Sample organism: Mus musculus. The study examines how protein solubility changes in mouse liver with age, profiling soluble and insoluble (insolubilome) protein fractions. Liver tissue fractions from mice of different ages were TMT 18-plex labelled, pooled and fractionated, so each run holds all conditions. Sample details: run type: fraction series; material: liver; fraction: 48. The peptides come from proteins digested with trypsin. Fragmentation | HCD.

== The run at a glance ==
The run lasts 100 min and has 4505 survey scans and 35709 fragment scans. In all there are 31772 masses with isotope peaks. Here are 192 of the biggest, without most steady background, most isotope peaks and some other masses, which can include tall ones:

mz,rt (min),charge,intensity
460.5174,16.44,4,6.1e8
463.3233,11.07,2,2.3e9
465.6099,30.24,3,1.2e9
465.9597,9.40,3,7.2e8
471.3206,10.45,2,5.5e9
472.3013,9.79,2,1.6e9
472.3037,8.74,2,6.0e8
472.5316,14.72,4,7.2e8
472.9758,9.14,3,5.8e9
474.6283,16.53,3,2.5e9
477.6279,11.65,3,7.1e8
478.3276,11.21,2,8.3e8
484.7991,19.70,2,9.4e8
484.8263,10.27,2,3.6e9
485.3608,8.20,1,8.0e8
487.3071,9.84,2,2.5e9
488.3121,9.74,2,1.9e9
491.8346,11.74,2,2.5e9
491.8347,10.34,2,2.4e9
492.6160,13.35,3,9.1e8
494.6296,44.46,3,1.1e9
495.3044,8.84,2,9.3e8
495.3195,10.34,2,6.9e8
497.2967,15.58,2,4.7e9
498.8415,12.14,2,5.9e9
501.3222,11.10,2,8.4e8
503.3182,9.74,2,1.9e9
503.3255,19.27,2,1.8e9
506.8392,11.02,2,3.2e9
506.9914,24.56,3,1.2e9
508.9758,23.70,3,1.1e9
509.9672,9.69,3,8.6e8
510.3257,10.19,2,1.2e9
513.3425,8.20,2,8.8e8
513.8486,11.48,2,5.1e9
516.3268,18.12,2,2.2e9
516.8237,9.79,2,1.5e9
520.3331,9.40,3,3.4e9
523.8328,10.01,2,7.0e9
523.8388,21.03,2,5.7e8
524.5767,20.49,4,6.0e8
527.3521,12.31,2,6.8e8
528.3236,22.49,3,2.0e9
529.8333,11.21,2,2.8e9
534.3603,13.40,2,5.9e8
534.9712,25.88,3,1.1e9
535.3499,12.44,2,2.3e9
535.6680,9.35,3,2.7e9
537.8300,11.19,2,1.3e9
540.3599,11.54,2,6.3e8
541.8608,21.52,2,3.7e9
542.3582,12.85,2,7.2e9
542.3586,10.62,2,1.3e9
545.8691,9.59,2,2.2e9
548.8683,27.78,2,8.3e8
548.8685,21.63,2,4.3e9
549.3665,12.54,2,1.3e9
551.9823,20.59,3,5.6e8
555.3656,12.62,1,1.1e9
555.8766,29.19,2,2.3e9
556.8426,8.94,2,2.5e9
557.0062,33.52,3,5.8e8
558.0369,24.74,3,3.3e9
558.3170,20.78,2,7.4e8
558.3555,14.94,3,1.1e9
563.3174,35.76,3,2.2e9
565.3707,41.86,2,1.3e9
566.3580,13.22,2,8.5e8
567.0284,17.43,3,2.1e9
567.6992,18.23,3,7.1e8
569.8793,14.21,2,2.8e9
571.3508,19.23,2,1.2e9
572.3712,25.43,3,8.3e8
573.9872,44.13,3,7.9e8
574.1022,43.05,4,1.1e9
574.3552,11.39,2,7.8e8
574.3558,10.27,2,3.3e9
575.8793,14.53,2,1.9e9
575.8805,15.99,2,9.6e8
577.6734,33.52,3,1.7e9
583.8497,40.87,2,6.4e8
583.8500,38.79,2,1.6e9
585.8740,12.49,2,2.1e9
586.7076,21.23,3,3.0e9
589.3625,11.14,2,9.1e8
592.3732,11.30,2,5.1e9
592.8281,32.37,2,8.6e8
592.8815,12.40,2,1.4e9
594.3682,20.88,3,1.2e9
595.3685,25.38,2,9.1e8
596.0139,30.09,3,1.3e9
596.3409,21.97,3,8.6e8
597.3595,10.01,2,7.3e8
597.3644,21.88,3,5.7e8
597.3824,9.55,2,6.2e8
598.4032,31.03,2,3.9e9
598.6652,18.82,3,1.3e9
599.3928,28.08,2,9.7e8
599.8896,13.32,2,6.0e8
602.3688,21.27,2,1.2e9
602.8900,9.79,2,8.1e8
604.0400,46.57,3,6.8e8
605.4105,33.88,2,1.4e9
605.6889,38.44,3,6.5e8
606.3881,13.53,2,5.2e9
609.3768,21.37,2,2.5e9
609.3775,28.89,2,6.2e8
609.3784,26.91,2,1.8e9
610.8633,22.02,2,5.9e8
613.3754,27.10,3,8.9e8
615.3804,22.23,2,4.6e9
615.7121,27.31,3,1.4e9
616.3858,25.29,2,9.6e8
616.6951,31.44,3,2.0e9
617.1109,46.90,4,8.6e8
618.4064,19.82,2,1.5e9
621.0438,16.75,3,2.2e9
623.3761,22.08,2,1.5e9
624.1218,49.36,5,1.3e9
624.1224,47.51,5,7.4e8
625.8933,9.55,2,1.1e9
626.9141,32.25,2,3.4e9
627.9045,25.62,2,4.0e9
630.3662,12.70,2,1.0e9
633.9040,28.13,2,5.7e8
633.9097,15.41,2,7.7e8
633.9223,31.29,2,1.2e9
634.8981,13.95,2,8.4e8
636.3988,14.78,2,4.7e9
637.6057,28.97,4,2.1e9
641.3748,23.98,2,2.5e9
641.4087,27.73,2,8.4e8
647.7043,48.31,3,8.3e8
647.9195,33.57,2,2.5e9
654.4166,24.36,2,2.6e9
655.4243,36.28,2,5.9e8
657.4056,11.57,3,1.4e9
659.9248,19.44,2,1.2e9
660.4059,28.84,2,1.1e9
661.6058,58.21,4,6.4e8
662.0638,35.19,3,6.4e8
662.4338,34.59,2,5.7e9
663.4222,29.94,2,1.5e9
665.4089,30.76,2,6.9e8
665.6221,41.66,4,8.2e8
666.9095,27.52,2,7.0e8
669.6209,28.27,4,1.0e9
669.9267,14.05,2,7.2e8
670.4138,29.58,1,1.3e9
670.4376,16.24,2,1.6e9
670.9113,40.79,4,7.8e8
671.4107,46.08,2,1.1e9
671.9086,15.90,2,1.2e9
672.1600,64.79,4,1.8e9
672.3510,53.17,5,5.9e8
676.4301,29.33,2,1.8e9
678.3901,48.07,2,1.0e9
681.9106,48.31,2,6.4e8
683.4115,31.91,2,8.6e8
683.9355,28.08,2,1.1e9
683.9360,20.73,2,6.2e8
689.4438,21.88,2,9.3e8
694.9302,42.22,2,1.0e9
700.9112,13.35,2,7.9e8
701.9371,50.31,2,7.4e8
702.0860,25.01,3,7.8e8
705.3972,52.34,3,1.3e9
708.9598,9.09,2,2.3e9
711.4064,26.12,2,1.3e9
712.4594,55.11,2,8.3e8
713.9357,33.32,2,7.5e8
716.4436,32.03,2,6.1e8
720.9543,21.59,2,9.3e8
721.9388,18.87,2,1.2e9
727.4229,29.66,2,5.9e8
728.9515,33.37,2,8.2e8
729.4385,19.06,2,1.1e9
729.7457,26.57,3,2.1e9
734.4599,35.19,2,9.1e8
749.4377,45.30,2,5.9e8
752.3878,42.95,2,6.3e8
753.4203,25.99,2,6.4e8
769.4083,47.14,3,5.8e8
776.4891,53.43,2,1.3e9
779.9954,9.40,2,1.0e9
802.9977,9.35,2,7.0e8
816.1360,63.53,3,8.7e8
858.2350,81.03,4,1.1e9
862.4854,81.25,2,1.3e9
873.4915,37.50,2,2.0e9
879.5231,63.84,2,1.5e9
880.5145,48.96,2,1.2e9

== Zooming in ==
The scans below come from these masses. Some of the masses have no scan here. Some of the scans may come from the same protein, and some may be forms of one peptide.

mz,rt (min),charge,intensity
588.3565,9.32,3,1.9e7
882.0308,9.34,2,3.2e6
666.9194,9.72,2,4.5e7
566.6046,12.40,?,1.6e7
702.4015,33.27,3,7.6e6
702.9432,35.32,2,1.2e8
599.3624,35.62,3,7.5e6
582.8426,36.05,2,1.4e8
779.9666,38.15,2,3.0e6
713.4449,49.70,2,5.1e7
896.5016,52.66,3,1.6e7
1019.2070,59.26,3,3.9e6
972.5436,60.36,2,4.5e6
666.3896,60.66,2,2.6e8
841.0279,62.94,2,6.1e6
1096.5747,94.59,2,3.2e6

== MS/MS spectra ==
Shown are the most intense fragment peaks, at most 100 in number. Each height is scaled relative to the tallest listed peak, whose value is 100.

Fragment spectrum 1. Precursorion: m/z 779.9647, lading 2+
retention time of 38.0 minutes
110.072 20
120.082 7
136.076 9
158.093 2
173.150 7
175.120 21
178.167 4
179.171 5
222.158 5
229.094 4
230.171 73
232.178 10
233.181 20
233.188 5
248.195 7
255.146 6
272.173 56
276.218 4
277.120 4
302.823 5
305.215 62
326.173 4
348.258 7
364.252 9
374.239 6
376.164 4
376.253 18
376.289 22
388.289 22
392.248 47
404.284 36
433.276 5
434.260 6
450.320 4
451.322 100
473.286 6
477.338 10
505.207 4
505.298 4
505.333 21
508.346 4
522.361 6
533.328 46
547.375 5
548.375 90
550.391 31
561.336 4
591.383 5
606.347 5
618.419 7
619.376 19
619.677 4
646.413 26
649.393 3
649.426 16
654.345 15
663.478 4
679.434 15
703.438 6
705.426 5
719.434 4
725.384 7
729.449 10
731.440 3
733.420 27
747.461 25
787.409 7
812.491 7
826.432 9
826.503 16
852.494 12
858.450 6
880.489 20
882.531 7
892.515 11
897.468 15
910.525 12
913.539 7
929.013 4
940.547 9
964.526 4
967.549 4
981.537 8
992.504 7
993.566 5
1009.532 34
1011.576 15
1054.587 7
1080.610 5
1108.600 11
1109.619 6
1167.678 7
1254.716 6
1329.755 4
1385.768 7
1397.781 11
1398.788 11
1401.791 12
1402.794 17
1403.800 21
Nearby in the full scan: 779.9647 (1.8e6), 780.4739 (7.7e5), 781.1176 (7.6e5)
Best hit: [+304.2071]-SINNFEVK[+304.2071]
Estimated probability: 99%
Source protein: Caspase-3 (Casp3, P70677)
Fragment matches:
y1 +K[+304.2071]: 451.322
y2 +V: 550.391
y3 +E: 679.434
y4 +F: 826.503
y5 +N: 940.547
y6 +N: 1054.587
y7 +I: 1167.678
b1 +[+304.2071]-S: 392.248
b2 +I: 505.333
b3 +N: 619.376
b4 +N: 733.420
b5 +F: 880.489
b6 +E: 1009.532
b7 +V: 1108.600
b6-NH3: 992.504
a1: 364.252
a2: 477.338
a3: 591.383
a4: 705.426
a5: 852.494
a6: 981.537
a7: 1080.610
internal NNF: 376.164
internal NNFE: 505.207
immonium F: 120.082
whole tag: 305.215

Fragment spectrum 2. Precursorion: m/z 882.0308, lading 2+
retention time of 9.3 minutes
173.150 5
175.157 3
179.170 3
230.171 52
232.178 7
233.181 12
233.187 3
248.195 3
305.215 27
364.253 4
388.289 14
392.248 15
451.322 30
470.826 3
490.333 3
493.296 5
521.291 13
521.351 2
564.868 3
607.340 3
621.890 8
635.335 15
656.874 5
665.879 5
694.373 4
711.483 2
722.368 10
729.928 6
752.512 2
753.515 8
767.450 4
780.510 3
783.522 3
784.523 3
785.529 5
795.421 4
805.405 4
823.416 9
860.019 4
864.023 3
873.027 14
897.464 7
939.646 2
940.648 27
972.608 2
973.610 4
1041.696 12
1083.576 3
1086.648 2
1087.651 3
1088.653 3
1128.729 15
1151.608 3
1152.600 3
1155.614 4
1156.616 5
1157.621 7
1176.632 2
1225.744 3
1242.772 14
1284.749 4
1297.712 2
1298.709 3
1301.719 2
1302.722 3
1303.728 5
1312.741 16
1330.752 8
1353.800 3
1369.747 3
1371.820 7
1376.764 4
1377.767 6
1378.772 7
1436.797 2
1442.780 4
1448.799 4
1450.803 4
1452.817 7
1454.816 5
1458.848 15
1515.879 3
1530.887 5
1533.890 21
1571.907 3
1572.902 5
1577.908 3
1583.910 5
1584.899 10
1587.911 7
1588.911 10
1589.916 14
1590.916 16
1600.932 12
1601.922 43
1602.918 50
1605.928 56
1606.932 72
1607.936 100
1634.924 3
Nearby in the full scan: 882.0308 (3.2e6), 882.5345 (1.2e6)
Best hit: [+304.2071]-SENSTGK[+304.2071]K[+304.2071]
Estimated probability: 99%
Source protein: Atypical kinase COQ8A, mitochondrial (Coq8a, Q60936)
Fragment matches:
y1 +K[+304.2071]: 451.322
y3 +GK[+304.2071]: 940.648
y4 +T: 1041.696
y4(2+): 521.351
y5 +S: 1128.729
y5(2+): 564.868
y6 +N: 1242.772
y6(2+): 621.890
y7 +E: 1371.820
b1 +[+304.2071]-S: 392.248
b2 +E: 521.291
b3 +N: 635.335
b4 +S: 722.368
b5 +T: 823.416
b7 +GK[+304.2071]: 1312.741
b7(2+): 656.874
y6-NH3: 1225.744
y7-H2O: 1353.800
b5-H2O: 805.405
a1: 364.253
a2: 493.296
a3: 607.340
a4: 694.373
a5: 795.421
a7: 1284.749
precursor-H2O(2+): 873.027
whole tag: 305.215

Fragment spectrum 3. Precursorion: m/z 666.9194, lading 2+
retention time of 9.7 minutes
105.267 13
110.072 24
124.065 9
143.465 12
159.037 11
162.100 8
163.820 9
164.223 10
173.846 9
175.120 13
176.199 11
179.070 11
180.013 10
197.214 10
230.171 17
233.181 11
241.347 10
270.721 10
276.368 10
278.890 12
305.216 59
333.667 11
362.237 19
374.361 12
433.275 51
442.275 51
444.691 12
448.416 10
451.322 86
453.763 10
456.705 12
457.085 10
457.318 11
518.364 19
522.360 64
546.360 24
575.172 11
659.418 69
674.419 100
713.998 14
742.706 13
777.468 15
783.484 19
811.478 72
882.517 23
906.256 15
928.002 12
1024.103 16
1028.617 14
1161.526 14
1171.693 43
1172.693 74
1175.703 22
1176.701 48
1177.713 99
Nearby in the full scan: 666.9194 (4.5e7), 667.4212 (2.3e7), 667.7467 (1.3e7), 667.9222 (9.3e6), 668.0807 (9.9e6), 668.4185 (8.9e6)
Best hit: [+304.2071]-GALQHAK[+304.2071]
Estimated probability: 99%
Source protein: Cystathionine gamma-lyase (Cth, Q8VCN5)
Fragment matches:
y1 +K[+304.2071]: 451.322
y2 +A: 522.360
y3 +H: 659.418
b1 +[+304.2071]-G: 362.237
b2 +A: 433.275
b3 +L: 546.360
b4 +Q: 674.419
b5 +H: 811.478
b6 +A: 882.517
y5-NH3(2+): 442.275
a3: 518.364
a5: 783.484
immonium H: 110.072
whole tag: 305.216

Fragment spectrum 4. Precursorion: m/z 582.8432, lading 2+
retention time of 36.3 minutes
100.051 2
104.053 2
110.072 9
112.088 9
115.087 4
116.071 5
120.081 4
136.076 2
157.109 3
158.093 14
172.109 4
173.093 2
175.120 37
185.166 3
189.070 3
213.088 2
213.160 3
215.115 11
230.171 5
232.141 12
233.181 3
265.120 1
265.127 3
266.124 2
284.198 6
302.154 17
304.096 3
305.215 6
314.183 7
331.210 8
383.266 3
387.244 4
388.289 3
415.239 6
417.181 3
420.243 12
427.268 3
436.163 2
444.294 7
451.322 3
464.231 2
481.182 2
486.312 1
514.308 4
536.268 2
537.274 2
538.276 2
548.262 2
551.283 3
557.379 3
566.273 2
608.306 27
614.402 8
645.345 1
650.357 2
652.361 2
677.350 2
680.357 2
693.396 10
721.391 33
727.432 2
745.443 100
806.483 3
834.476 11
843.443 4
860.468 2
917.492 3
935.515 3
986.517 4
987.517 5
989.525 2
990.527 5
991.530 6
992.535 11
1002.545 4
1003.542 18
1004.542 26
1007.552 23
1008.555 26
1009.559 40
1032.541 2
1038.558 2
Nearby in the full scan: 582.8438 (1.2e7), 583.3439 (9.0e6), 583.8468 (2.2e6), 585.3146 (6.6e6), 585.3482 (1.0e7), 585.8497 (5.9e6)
Best hit: [+304.2071]-DMGLLVGR
Estimated probability: 99%
Source protein: Alanine--glyoxylate aminotransferase 2, mitochondrial (Agxt2, Q3UEG6)
Fragment matches:
y1 +R: 175.120
y2 +G: 232.141
y3 +V: 331.210
y4 +L: 444.294
y5 +L: 557.379
y6 +G: 614.402
y7 +M: 745.443
b1 +[+304.2071]-D: 420.243
b2 +M: 551.283
b3 +G: 608.306
b4 +L: 721.391
b5 +L: 834.476
y1-H2O: 157.109
y1-NH3: 158.093
y2-NH3: 215.115
y3-NH3: 314.183
y4-NH3: 427.268
a4: 693.396
a5: 806.483
internal LV-CO: 185.166
internal MG: 189.070
internal LV: 213.160
internal GLL: 284.198
internal MGL: 302.154
internal GLLV: 383.266
internal MGLL: 415.239
immonium M: 104.053
immonium R-NH3: 112.088
whole tag: 305.215

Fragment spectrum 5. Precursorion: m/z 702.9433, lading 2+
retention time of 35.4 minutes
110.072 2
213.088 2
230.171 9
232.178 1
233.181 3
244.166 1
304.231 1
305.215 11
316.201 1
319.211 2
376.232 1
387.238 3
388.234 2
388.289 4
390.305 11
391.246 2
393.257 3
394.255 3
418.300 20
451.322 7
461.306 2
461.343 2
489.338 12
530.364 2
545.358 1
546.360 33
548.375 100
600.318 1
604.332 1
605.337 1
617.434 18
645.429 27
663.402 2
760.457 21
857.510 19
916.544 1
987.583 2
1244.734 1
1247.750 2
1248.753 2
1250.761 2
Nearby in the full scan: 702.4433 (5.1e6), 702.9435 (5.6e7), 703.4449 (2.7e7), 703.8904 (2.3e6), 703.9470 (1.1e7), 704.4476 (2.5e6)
Best hit: [+304.2071]-LAGVPDPK[+304.2071]
Estimated probability: 99%
Source protein: Glycerol-3-phosphate phosphatase (Pgp, Q8CHP8)
Fragment matches:
y1 +K[+304.2071]: 451.322
y2 +P: 548.375
y3 +D: 663.402
y4 +P: 760.457
y6 +GV: 916.544
y7 +A: 987.583
b1 +[+304.2071]-L: 418.300
b2 +A: 489.338
b3 +G: 546.360
b4 +V: 645.429
b6 +PD: 857.510
y2-H2O: 530.364
a1: 390.305
a2: 461.343
a4: 617.434
internal PD: 213.088
whole tag: 305.215

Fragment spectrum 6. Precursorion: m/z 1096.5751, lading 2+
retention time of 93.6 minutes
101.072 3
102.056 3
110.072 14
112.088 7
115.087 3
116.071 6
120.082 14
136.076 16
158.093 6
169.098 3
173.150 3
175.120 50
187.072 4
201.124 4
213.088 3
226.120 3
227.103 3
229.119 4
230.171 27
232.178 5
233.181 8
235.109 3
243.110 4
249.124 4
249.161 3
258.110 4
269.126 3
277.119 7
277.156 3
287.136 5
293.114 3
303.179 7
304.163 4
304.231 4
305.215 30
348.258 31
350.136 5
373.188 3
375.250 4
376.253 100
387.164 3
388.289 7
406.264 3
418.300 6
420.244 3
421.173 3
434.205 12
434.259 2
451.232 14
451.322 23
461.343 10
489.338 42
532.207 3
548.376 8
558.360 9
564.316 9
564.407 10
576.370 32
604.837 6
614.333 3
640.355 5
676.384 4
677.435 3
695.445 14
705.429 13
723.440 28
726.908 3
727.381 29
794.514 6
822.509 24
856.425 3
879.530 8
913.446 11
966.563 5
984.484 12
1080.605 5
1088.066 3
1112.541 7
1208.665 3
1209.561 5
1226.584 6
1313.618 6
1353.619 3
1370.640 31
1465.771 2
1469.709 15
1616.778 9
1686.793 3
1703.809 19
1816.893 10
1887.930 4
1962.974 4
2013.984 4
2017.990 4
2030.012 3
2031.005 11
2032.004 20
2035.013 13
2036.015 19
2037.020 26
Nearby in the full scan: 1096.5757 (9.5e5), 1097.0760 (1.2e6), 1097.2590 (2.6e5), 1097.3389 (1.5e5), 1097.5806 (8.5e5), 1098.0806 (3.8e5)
Best hit: [+304.2071]-AISFVGSNQAGEYIFER
Estimated probability: 99%
Source protein: Methylmalonate-semialdehyde/malonate-semialdehyde dehydrogenase [acylating], mitochondrial (Aldh6a1, Q9EQ20)
Fragment matches:
y1 +R: 175.120
y2 +E: 304.163
y3 +F: 451.232
y4 +I: 564.316
y5 +Y: 727.381
y6 +E: 856.425
y7 +G: 913.446
y8 +A: 984.484
y9 +Q: 1112.541
y10 +N: 1226.584
y11 +S: 1313.618
y12 +G: 1370.640
y13 +V: 1469.709
y14 +F: 1616.778
y15 +S: 1703.809
y16 +I: 1816.893
b1 +[+304.2071]-A: 376.253
b2 +I: 489.338
b3 +S: 576.370
b4 +F: 723.440
b5 +V: 822.509
b6 +G: 879.530
b7 +S: 966.563
b8 +N: 1080.605
b9 +Q: 1208.665
b12 +AGE: 1465.771
y1-NH3: 158.093
y2-NH3: 287.136
y3-NH3: 434.205
y10-NH3: 1209.561
y12-NH3: 1353.619
y15-NH3: 1686.793
b3-H2O: 558.360
b4-H2O: 705.429
a1: 348.258
a2: 461.343
a3: 548.376
a4: 695.445
a5: 794.514
precursor-NH3(2+): 1088.066
internal GE: 187.072
internal IS: 201.124
internal SF: 235.109
internal NQ: 243.110
internal FE-CO: 249.124
internal YI-CO: 249.161
internal AGE: 258.110
internal FE: 277.119
internal YI: 277.156
internal EY: 293.114
internal GEY: 350.136
internal GSNQ: 387.164
internal AGEY: 421.173
immonium Q: 101.072
immonium E: 102.056
immonium R-NH3: 112.088
immonium F: 120.082
immonium Y: 136.076
whole tag: 305.215

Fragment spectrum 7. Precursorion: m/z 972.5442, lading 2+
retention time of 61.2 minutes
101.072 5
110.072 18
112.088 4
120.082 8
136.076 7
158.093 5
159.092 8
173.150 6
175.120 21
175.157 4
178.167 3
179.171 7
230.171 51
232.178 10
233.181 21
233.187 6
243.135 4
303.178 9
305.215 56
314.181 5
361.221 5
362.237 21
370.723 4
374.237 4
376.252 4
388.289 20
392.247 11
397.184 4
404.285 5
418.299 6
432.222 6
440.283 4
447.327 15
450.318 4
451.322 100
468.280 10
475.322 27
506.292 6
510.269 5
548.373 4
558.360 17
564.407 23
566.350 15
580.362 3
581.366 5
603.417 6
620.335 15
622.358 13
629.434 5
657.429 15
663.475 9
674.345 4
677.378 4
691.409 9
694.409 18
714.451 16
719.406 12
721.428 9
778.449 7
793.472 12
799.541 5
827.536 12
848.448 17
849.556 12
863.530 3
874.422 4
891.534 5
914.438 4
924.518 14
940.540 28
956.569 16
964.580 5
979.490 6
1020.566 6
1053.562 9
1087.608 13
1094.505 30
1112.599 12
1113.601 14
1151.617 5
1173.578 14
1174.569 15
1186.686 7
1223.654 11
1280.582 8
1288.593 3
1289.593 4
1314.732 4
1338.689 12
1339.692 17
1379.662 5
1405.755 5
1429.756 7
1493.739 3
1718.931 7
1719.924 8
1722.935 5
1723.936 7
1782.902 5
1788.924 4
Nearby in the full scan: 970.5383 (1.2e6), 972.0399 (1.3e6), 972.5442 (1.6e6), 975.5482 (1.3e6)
Best hit: [+304.2071]-GLM[+15.9949]VGIEMVQDK[+304.2071]
Estimated probability: 90%
Source protein: Alanine--glyoxylate aminotransferase 2, mitochondrial (Agxt2, Q3UEG6)
Fragment matches:
y1 +K[+304.2071]: 451.322
y2 +D: 566.350
y3 +Q: 694.409
y4 +V: 793.472
y5 +M: 924.518
y6 +E: 1053.562
b1 +[+304.2071]-G: 362.237
b2 +L: 475.322
b3 +M[+15.9949]: 622.358
b4 +V: 721.428
b5 +G: 778.449
b6 +I: 891.534
b8 +EM: 1151.617
y3-NH3: 677.378
b3-CH4SO: 558.360
b4-CH4SO: 657.429
b5-CH4SO: 714.451
b6-CH4SO: 827.536
b9-CH4SO: 1186.686
a2: 447.327
immonium Q: 101.072
whole tag: 305.215

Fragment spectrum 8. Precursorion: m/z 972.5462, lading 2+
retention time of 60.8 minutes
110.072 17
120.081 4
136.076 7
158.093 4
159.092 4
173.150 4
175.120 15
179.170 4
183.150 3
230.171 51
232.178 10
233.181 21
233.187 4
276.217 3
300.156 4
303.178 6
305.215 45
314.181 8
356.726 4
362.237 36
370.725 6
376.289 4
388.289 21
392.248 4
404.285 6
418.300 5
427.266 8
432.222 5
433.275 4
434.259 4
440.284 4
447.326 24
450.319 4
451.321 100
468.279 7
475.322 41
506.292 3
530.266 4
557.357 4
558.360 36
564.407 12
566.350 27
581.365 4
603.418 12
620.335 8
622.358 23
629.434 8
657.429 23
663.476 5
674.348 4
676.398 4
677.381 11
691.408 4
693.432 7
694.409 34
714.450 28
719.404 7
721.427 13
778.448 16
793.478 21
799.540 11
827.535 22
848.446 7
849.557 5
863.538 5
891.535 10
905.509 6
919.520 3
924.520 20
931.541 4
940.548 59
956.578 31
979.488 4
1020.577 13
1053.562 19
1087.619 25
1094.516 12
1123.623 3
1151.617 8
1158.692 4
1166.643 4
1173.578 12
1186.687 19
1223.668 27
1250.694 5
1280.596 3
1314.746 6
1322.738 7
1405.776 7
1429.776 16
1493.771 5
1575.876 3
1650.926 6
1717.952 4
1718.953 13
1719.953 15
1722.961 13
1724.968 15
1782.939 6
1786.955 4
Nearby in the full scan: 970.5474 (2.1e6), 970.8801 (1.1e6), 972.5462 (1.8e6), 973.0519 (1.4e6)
Same precursor as scan 7 and at about the same time. The peaks in common include that scan's b6, b8, y1, y2, y3, y4, y5 and y6.
Best hit: [+304.2071]-GLM[+15.9949]VGIEMVQDK[+304.2071]
Estimated probability: 99%
Source protein: Alanine--glyoxylate aminotransferase 2, mitochondrial (Agxt2, Q3UEG6)
Fragment matches:
y1 +K[+304.2071]: 451.321
y2 +D: 566.350
y3 +Q: 694.409
y4 +V: 793.478
y5 +M: 924.520
y6 +E: 1053.562
y7 +I: 1166.643
y8 +G: 1223.668
y9 +V: 1322.738
b1 +[+304.2071]-G: 362.237
b2 +L: 475.322
b3 +M[+15.9949]: 622.358
b4 +V: 721.427
b5 +G: 778.448
b6 +I: 891.535
b7 +E: 1020.577
b8 +M: 1151.617
b9 +V: 1250.694
b11 +QD: 1493.771
y3-H2O: 676.398
y3-NH3: 677.381
y10-CH4SO: 1405.776
b3-CH4SO: 558.360
b4-CH4SO: 657.429
b5-CH4SO: 714.450
b6-CH4SO: 827.535
b7-CH4SO: 956.578
b8-CH4SO: 1087.619
b9-CH4SO: 1186.687
b10-CH4SO: 1314.746
b11-CH4SO: 1429.776
a2: 447.326
a4: 693.432
a6: 863.538
a8: 1123.623
precursor-CH4SO(2+): 940.548
internal GIE: 300.156
whole tag: 305.215
Apparently also in the isolation window: [+304.2071]-SNNVEMDWVLK[+304.2071] [z=2] - b2 506.292, y2 564.407, b3 620.335, y3 663.476, b4 719.404, b5 848.446, y4 849.557, b6 979.488, b7 1094.516, b8 1280.596

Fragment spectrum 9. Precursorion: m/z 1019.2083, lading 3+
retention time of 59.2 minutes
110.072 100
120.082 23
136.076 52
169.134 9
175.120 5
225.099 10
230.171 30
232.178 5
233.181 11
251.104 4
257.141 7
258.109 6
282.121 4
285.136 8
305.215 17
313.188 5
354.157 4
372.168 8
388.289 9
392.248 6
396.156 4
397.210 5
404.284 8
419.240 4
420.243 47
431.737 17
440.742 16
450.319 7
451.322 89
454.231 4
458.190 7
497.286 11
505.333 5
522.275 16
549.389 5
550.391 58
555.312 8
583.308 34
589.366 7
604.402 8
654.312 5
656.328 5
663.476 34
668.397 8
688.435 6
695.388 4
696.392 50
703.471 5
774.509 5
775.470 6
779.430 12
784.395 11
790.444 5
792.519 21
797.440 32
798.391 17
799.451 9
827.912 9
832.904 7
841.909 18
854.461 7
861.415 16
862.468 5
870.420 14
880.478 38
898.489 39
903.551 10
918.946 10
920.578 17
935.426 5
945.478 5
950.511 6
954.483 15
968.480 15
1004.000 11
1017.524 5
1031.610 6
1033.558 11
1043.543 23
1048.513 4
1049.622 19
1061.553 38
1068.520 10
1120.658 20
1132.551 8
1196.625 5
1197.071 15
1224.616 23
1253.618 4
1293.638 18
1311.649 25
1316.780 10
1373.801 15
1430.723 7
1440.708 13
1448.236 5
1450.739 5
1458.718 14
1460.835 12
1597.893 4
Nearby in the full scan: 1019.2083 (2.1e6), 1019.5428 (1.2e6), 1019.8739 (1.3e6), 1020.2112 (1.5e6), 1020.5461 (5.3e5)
Best hit: [+304.2071]-DYLTTYYSFHSGPVAEQEIVK[+304.2071]
Estimated probability: 99%
Source protein: Indolethylamine N-methyltransferase (Inmt, P40936)
Fragment matches:
y1 +K[+304.2071]: 451.322
y2 +V: 550.391
y3 +I: 663.476
y4 +E: 792.519
y5 +Q: 920.578
y6 +E: 1049.622
y7 +A: 1120.658
y9 +PV: 1316.780
y10 +G: 1373.801
y11 +S: 1460.835
y12 +H: 1597.893
y12(2+): 799.451
b1 +[+304.2071]-D: 420.243
b2 +Y: 583.308
b3 +L: 696.392
b4 +T: 797.440
b5 +T: 898.489
b6 +Y: 1061.553
b7 +Y: 1224.616
b8 +S: 1311.649
b9 +F: 1458.718
b10(2+) +H: 798.391
b11(2+) +S: 841.909
b12(2+) +G: 870.420
b13(2+) +P: 918.946
b14(2+) +V: 968.480
b15(2+) +A: 1004.000
b16(2+) +E: 1068.520
b17(2+) +Q: 1132.551
b18(2+) +E: 1197.071
b19(2+) +I: 1253.618
y4-H2O: 774.509
y5-NH3: 903.551
y6-H2O: 1031.610
y12-H2O(2+): 790.444
b4-H2O: 779.430
b5-H2O: 880.478
b6-H2O: 1043.543
b8-H2O: 1293.638
b9-H2O: 1440.708
b11-H2O(2+): 832.904
b12-H2O(2+): 861.415
a1: 392.248
a2: 555.312
a3: 668.397
a6: 1033.558
a7: 1196.625
a9: 1430.723
internal HS: 225.099
internal YS: 251.104
internal FH-CO: 257.141
internal EQ: 258.109
internal HSG: 282.121
internal FH: 285.136
internal SFH-H2O: 354.157
internal SFH: 372.168
internal PVAE: 397.210
internal AEQE: 458.190
internal PVAEQE: 654.312
immonium H: 110.072
immonium F: 120.082
immonium Y: 136.076
whole tag: 305.215

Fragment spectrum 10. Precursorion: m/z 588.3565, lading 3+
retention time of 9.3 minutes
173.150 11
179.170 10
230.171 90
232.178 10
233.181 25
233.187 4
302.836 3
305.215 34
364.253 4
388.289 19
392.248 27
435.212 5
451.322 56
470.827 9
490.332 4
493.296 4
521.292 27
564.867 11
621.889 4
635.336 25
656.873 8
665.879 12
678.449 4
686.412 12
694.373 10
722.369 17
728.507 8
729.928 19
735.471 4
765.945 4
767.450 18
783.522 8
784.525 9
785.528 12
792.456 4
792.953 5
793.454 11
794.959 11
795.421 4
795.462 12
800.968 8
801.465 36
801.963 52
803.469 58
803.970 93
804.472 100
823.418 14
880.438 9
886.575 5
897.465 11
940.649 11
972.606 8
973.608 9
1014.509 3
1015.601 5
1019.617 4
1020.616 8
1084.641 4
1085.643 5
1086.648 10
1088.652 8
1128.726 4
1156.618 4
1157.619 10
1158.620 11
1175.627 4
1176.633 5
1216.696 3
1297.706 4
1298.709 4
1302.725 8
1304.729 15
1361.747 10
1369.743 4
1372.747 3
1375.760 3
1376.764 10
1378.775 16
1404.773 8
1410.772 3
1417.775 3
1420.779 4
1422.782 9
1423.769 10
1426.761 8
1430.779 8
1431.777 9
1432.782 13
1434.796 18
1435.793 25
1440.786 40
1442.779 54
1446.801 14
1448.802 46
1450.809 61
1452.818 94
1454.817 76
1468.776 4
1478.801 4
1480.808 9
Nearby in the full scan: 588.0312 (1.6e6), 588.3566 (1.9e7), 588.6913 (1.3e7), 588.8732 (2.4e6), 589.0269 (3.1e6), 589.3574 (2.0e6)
Same neutral mass as scan 2, at another charge and at about the same time. Recurring here: that scan's b4, b5, b7(2+), y1, y3, y5, y5(2+) and y6(2+).
Best hit: [+304.2071]-SENSTGK[+304.2071]K[+304.2071]
Estimated probability: 90%
Source protein: Atypical kinase COQ8A, mitochondrial (Coq8a, Q60936)
Fragment matches:
y1 +K[+304.2071]: 451.322
y3 +GK[+304.2071]: 940.649
y3(2+): 470.827
y5 +ST: 1128.726
y5(2+): 564.867
y6(2+) +N: 621.889
y7(2+) +E: 686.412
b1 +[+304.2071]-S: 392.248
b2 +E: 521.292
b3 +N: 635.336
b4 +S: 722.369
b5 +T: 823.418
b6 +G: 880.438
b7(2+) +K[+304.2071]: 656.873
a1: 364.253
a2: 493.296
a4: 694.373
a5: 795.421
whole tag: 305.215

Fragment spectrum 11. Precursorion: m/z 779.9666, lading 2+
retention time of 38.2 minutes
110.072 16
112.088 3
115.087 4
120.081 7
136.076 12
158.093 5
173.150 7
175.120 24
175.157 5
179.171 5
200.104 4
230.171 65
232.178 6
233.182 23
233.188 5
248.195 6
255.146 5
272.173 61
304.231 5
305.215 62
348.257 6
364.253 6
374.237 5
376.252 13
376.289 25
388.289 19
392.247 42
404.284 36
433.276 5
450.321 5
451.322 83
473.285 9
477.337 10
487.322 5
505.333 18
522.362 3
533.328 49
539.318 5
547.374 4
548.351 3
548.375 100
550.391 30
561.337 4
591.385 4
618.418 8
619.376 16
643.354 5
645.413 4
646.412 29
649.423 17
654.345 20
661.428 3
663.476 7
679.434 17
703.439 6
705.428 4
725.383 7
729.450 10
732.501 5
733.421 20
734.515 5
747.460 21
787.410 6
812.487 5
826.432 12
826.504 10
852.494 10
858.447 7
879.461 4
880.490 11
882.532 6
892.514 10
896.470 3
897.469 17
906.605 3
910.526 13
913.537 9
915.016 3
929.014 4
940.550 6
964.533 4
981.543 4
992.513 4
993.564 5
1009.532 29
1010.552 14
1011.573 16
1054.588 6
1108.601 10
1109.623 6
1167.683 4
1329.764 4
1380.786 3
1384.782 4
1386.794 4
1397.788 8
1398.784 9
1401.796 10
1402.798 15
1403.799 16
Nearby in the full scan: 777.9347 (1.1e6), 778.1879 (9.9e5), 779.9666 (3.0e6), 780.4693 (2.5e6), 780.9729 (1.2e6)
Same precursor as scan 1 and at about the same time. The peaks in common include that scan's b7, y1, y2, y3, y4, y5, y6 and y7.
Best hit: [+304.2071]-SINNFEVK[+304.2071]
Estimated probability: 99%
Source protein: Caspase-3 (Casp3, P70677)
Fragment matches:
y1 +K[+304.2071]: 451.322
y2 +V: 550.391
y3 +E: 679.434
y4 +F: 826.504
y5 +N: 940.550
y6 +N: 1054.588
y7 +I: 1167.683
b1 +[+304.2071]-S: 392.247
b2 +I: 505.333
b3 +N: 619.376
b4 +N: 733.421
b5 +F: 880.490
b6 +E: 1009.532
b7 +V: 1108.601
y3-H2O: 661.428
b2-H2O: 487.322
b6-NH3: 992.513
a1: 364.253
a2: 477.337
a3: 591.385
a4: 705.428
a5: 852.494
a6: 981.543
immonium F: 120.081
whole tag: 305.215

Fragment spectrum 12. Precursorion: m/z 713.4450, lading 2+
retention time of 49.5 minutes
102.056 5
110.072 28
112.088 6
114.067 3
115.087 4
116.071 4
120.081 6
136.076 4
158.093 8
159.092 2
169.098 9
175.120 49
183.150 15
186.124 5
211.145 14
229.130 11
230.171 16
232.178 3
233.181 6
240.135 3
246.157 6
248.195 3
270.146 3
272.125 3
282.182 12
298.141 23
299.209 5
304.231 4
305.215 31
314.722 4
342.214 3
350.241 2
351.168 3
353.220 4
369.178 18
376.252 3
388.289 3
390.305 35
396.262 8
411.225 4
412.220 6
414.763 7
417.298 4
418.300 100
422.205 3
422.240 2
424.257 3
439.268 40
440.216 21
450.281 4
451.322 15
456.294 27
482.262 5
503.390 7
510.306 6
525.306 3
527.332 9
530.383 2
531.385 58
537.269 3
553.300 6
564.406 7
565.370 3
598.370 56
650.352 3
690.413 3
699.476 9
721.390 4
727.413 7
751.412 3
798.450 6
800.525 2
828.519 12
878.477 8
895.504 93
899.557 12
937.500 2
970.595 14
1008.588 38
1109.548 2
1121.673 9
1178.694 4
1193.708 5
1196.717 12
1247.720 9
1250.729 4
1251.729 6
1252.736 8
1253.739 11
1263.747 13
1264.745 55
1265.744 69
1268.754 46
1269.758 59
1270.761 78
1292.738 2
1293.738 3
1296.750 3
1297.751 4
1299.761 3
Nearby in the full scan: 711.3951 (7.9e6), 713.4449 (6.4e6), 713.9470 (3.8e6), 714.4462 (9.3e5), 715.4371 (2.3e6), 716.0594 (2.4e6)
Best hit: [+304.2071]-LLPAEAAPLAR
Estimated probability: 99%
Source protein: Protoporphyrinogen oxidase (Ppox, P51175)
Fragment matches:
y1 +R: 175.120
y2 +A: 246.157
y4 +PL: 456.294
y5 +A: 527.332
y6 +A: 598.370
y7 +E: 727.413
y8 +A: 798.450
y9 +P: 895.504
y10 +L: 1008.588
b1 +[+304.2071]-L: 418.300
b2 +L: 531.385
b4 +PA: 699.476
b5 +E: 828.519
b6 +A: 899.557
b7 +A: 970.595
y1-NH3: 158.093
y2-NH3: 229.130
y3-NH3: 342.214
y4-NH3: 439.268
y5-NH3: 510.306
y9-NH3: 878.477
a1: 390.305
a2: 503.390
a5: 800.525
internal PA: 169.098
internal LP-CO: 183.150
internal LP: 211.145
internal AAP: 240.135
internal AEA: 272.125
internal LPA: 282.182
internal PAE: 298.141
internal AAPL: 353.220
internal PAEA: 369.178
internal LPAE: 411.225
internal PAEAA: 440.216
internal PAEAAP: 537.269
immonium E: 102.056
immonium R-NH3: 112.088
whole tag: 305.215

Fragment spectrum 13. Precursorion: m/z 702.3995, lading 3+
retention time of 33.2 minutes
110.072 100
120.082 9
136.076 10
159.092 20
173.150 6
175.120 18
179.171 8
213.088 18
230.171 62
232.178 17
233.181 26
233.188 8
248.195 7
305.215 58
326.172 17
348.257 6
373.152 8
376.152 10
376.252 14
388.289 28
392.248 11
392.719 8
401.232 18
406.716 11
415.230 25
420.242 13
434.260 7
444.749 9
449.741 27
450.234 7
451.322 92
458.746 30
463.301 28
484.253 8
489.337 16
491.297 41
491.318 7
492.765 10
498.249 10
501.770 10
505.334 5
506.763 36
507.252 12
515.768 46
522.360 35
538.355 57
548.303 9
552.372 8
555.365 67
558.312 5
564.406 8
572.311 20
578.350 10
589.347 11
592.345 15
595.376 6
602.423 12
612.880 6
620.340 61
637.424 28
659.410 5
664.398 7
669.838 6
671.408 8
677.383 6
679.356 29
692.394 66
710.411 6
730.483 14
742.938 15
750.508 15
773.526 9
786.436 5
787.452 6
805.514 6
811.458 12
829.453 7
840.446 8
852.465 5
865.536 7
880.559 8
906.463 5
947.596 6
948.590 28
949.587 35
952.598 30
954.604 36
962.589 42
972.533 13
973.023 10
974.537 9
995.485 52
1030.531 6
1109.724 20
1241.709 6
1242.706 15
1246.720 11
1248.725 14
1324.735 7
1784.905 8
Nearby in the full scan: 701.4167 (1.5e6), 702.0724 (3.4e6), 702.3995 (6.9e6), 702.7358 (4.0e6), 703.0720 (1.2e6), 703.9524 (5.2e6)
Best hit: [+304.2071]-SVSNHSNLPDIVSK[+304.2071]
Estimated probability: 90%
Source protein: N-alpha-acetyltransferase 16, NatA auxiliary subunit (Naa16, Q9DBB4)
Fragment matches:
y1 +K[+304.2071]: 451.322
y2 +S: 538.355
y3 +V: 637.424
y4 +I: 750.508
y5 +D: 865.536
y6 +P: 962.589
b1 +[+304.2071]-S: 392.248
b2 +V: 491.318
b3 +S: 578.350
b4 +N: 692.394
b5 +H: 829.453
b5(2+): 415.230
b6(2+) +S: 458.746
b7 +N: 1030.531
b7(2+): 515.768
b8(2+) +L: 572.311
b5-NH3(2+): 406.716
b6-H2O(2+): 449.741
b6-NH3(2+): 450.234
b7-H2O(2+): 506.763
b7-NH3(2+): 507.252
b10-NH3(2+): 669.838
a4: 664.398
internal LPD: 326.172
immonium H: 110.072
whole tag: 305.215

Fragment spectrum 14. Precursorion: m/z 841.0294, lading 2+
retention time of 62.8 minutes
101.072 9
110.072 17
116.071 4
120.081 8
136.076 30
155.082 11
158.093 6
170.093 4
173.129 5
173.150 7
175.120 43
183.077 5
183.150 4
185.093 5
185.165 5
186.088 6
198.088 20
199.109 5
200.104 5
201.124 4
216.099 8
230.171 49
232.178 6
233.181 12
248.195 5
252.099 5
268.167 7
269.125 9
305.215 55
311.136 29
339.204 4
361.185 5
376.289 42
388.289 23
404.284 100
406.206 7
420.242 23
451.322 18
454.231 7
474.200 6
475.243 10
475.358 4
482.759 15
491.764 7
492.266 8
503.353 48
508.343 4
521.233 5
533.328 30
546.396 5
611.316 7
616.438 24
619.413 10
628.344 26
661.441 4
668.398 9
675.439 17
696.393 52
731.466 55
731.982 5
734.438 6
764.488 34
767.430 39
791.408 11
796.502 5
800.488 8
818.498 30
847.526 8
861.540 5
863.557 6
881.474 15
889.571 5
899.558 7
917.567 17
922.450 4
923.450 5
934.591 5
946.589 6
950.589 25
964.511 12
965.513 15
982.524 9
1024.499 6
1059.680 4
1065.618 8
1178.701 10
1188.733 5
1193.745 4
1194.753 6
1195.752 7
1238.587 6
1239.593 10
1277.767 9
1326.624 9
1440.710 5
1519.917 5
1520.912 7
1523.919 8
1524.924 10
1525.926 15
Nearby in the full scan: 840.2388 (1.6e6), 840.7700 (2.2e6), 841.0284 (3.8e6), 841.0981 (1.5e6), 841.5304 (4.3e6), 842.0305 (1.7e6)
Best hit: [+304.2071]-VVLDSVK[+304.2071]LEA
Estimated probability: 99%
Source protein: Tubulin-specific chaperone A (Tbca, P48428)
Fragment matches:
y4: 764.488
y5 +V: 863.557
y6 +S: 950.589
y7 +D: 1065.618
y8 +L: 1178.701
y9 +V: 1277.767
b1 +[+304.2071]-V: 404.284
b2 +V: 503.353
b3 +L: 616.438
b4 +D: 731.466
b5 +S: 818.498
b6 +V: 917.567
b7(2+) +K[+304.2071]: 675.439
b8(2+) +L: 731.982
b9(2+) +E: 796.502
b5-H2O: 800.488
b6-H2O: 899.558
a1: 376.289
a2: 475.358
a6: 889.571
internal SVK[+304.2071]: 619.413
internal DSVK[+304.2071]: 734.438
whole tag: 305.215

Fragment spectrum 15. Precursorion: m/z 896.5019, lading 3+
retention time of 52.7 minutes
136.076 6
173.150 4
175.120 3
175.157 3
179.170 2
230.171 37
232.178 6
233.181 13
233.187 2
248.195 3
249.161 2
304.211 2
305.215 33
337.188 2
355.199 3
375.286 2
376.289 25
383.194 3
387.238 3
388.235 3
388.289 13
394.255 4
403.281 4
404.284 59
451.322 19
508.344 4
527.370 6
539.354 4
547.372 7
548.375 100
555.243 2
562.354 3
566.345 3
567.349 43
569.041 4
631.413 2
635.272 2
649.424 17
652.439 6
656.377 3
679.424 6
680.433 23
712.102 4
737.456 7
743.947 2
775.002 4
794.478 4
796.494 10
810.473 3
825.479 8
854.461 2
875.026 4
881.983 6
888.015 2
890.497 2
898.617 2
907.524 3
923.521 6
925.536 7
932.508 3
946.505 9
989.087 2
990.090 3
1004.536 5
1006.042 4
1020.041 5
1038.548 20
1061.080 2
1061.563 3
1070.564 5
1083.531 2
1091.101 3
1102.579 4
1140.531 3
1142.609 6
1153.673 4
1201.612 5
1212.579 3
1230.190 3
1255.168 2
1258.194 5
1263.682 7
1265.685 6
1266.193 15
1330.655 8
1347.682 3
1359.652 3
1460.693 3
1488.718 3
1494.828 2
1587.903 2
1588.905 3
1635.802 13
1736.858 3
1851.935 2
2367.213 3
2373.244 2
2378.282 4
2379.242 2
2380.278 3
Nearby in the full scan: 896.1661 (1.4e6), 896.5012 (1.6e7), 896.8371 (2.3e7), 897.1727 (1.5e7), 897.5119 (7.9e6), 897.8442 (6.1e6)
Best hit: [+304.2071]-VYIGGEDYEK[+304.2071]EFTPK[+304.2071]
Estimated probability: 99%
Source protein: Indolethylamine N-methyltransferase (Inmt, P40936)
Fragment matches:
y1 +K[+304.2071]: 451.322
y2 +P: 548.375
y3 +T: 649.424
y4 +F: 796.494
y5 +E: 925.536
y6(2+) +K[+304.2071]: 679.424
y7(2+) +E: 743.947
y8(2+) +Y: 825.479
y12(2+): 1004.536
y13(2+) +I: 1061.080
y14(2+) +Y: 1142.609
b1 +[+304.2071]-V: 404.284
b2 +Y: 567.349
b3 +I: 680.433
b4 +G: 737.456
b5 +G: 794.478
b6 +E: 923.521
b7 +D: 1038.548
b8 +Y: 1201.612
b9 +E: 1330.655
b10(2+) +K[+304.2071]: 881.983
b11(2+) +E: 946.505
b12(2+) +F: 1020.041
b13(2+) +T: 1070.564
y3-H2O: 631.413
y5-H2O: 907.524
b13-H2O(2+): 1061.563
a1: 376.289
a2: 539.354
a3: 652.439
precursor-H2O(3+): 890.497
internal EK[+304.2071]: 562.354
internal K[+304.2071]EFT: 810.473
internal YEK[+304.2071]E: 854.461
immonium Y: 136.076
whole tag: 305.215

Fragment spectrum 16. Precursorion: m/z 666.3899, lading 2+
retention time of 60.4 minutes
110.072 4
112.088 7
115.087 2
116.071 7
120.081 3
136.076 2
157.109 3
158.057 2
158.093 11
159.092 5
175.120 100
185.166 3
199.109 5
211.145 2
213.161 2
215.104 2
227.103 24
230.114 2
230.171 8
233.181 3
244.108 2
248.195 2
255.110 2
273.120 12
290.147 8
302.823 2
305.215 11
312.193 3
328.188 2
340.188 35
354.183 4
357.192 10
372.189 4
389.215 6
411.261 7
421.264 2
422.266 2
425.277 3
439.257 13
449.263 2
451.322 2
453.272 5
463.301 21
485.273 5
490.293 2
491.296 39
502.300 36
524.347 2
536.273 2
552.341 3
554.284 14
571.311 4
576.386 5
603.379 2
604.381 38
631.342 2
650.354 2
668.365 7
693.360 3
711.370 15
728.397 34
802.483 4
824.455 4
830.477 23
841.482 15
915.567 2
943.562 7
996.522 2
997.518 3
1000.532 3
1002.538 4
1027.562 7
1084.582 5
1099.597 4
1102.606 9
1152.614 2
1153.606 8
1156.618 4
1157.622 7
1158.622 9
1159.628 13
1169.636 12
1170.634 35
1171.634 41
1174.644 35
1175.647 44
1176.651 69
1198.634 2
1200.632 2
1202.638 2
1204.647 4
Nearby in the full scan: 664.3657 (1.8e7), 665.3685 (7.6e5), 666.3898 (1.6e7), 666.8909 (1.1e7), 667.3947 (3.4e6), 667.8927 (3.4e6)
Best hit: [+304.2071]-WLPELVDR
Estimated probability: 99%
Source protein: Methylmalonate-semialdehyde/malonate-semialdehyde dehydrogenase [acylating], mitochondrial (Aldh6a1, Q9EQ20)
Fragment matches:
y1 +R: 175.120
y2 +D: 290.147
y3 +V: 389.215
y4 +L: 502.300
y5 +E: 631.342
y6 +P: 728.397
y7 +L: 841.482
b1 +[+304.2071]-W: 491.296
b2 +L: 604.381
b4 +PE: 830.477
b5 +L: 943.562
y1-H2O: 157.109
y1-NH3: 158.093
y2-NH3: 273.120
y3-NH3: 372.189
y4-NH3: 485.273
y6-NH3: 711.370
y7-NH3: 824.455
a1: 463.301
a2: 576.386
a4: 802.483
a5: 915.567
internal LV-CO: 185.166
internal PE-CO: 199.109
internal LP: 211.145
internal LV: 213.161
internal VD: 215.104
internal PE: 227.103
internal LVD: 328.188
internal LPE: 340.188
internal PELV: 439.257
internal LPEL: 453.272
internal PELVD: 554.284
immonium R-NH3: 112.088
immonium W: 159.092
whole tag: 305.215

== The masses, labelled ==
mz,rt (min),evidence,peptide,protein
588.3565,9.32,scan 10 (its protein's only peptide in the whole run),[+304.2071]-SENSTGK[+304.2071]K[+304.2071],Coq8a (rests on one peptide)
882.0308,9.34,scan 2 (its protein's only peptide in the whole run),[+304.2071]-SENSTGK[+304.2071]K[+304.2071],Coq8a (rests on one peptide)
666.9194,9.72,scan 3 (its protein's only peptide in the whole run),[+304.2071]-GALQHAK[+304.2071],Cth (rests on one peptide)
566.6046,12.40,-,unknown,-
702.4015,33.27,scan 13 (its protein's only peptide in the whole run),[+304.2071]-SVSNHSNLPDIVSK[+304.2071],Naa16 (rests on one peptide)
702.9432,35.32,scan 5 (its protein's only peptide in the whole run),[+304.2071]-LAGVPDPK[+304.2071],Pgp (rests on one peptide)
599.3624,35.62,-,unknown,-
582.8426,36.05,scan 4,[+304.2071]-DMGLLVGR,Agxt2
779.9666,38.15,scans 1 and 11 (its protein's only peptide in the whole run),[+304.2071]-SINNFEVK[+304.2071],Casp3 (rests on one peptide)
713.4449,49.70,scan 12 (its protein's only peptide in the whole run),[+304.2071]-LLPAEAAPLAR,Ppox (rests on one peptide)
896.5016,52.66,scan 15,[+304.2071]-VYIGGEDYEK[+304.2071]EFTPK[+304.2071],Inmt
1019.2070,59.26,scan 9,[+304.2071]-DYLTTYYSFHSGPVAEQEIVK[+304.2071],Inmt
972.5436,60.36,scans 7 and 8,[+304.2071]-GLM[+15.9949]VGIEMVQDK[+304.2071],Agxt2
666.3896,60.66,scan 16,[+304.2071]-WLPELVDR,Aldh6a1
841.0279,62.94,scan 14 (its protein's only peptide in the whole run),[+304.2071]-VVLDSVK[+304.2071]LEA,Tbca (rests on one peptide)
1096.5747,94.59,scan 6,[+304.2071]-AISFVGSNQAGEYIFER,Aldh6a1

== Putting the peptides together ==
- Scans 4, 7 and 8: 2 peptides of Alanine--glyoxylate aminotransferase 2, mitochondrial (Agxt2, Q3UEG6). These scans cover residues 434-445 and 465-472 of its 513 residues.
- Scans 6 and 16: 2 peptides of Methylmalonate-semialdehyde/malonate-semialdehyde dehydrogenase [acylating], mitochondrial (Aldh6a1, Q9EQ20). These scans cover residues 256-272 and 332-339 of its 535 residues.
- Scans 9 and 15: 2 peptides of Indolethylamine N-methyltransferase (Inmt, P40936). These scans cover residues 5-40 of its 264 residues.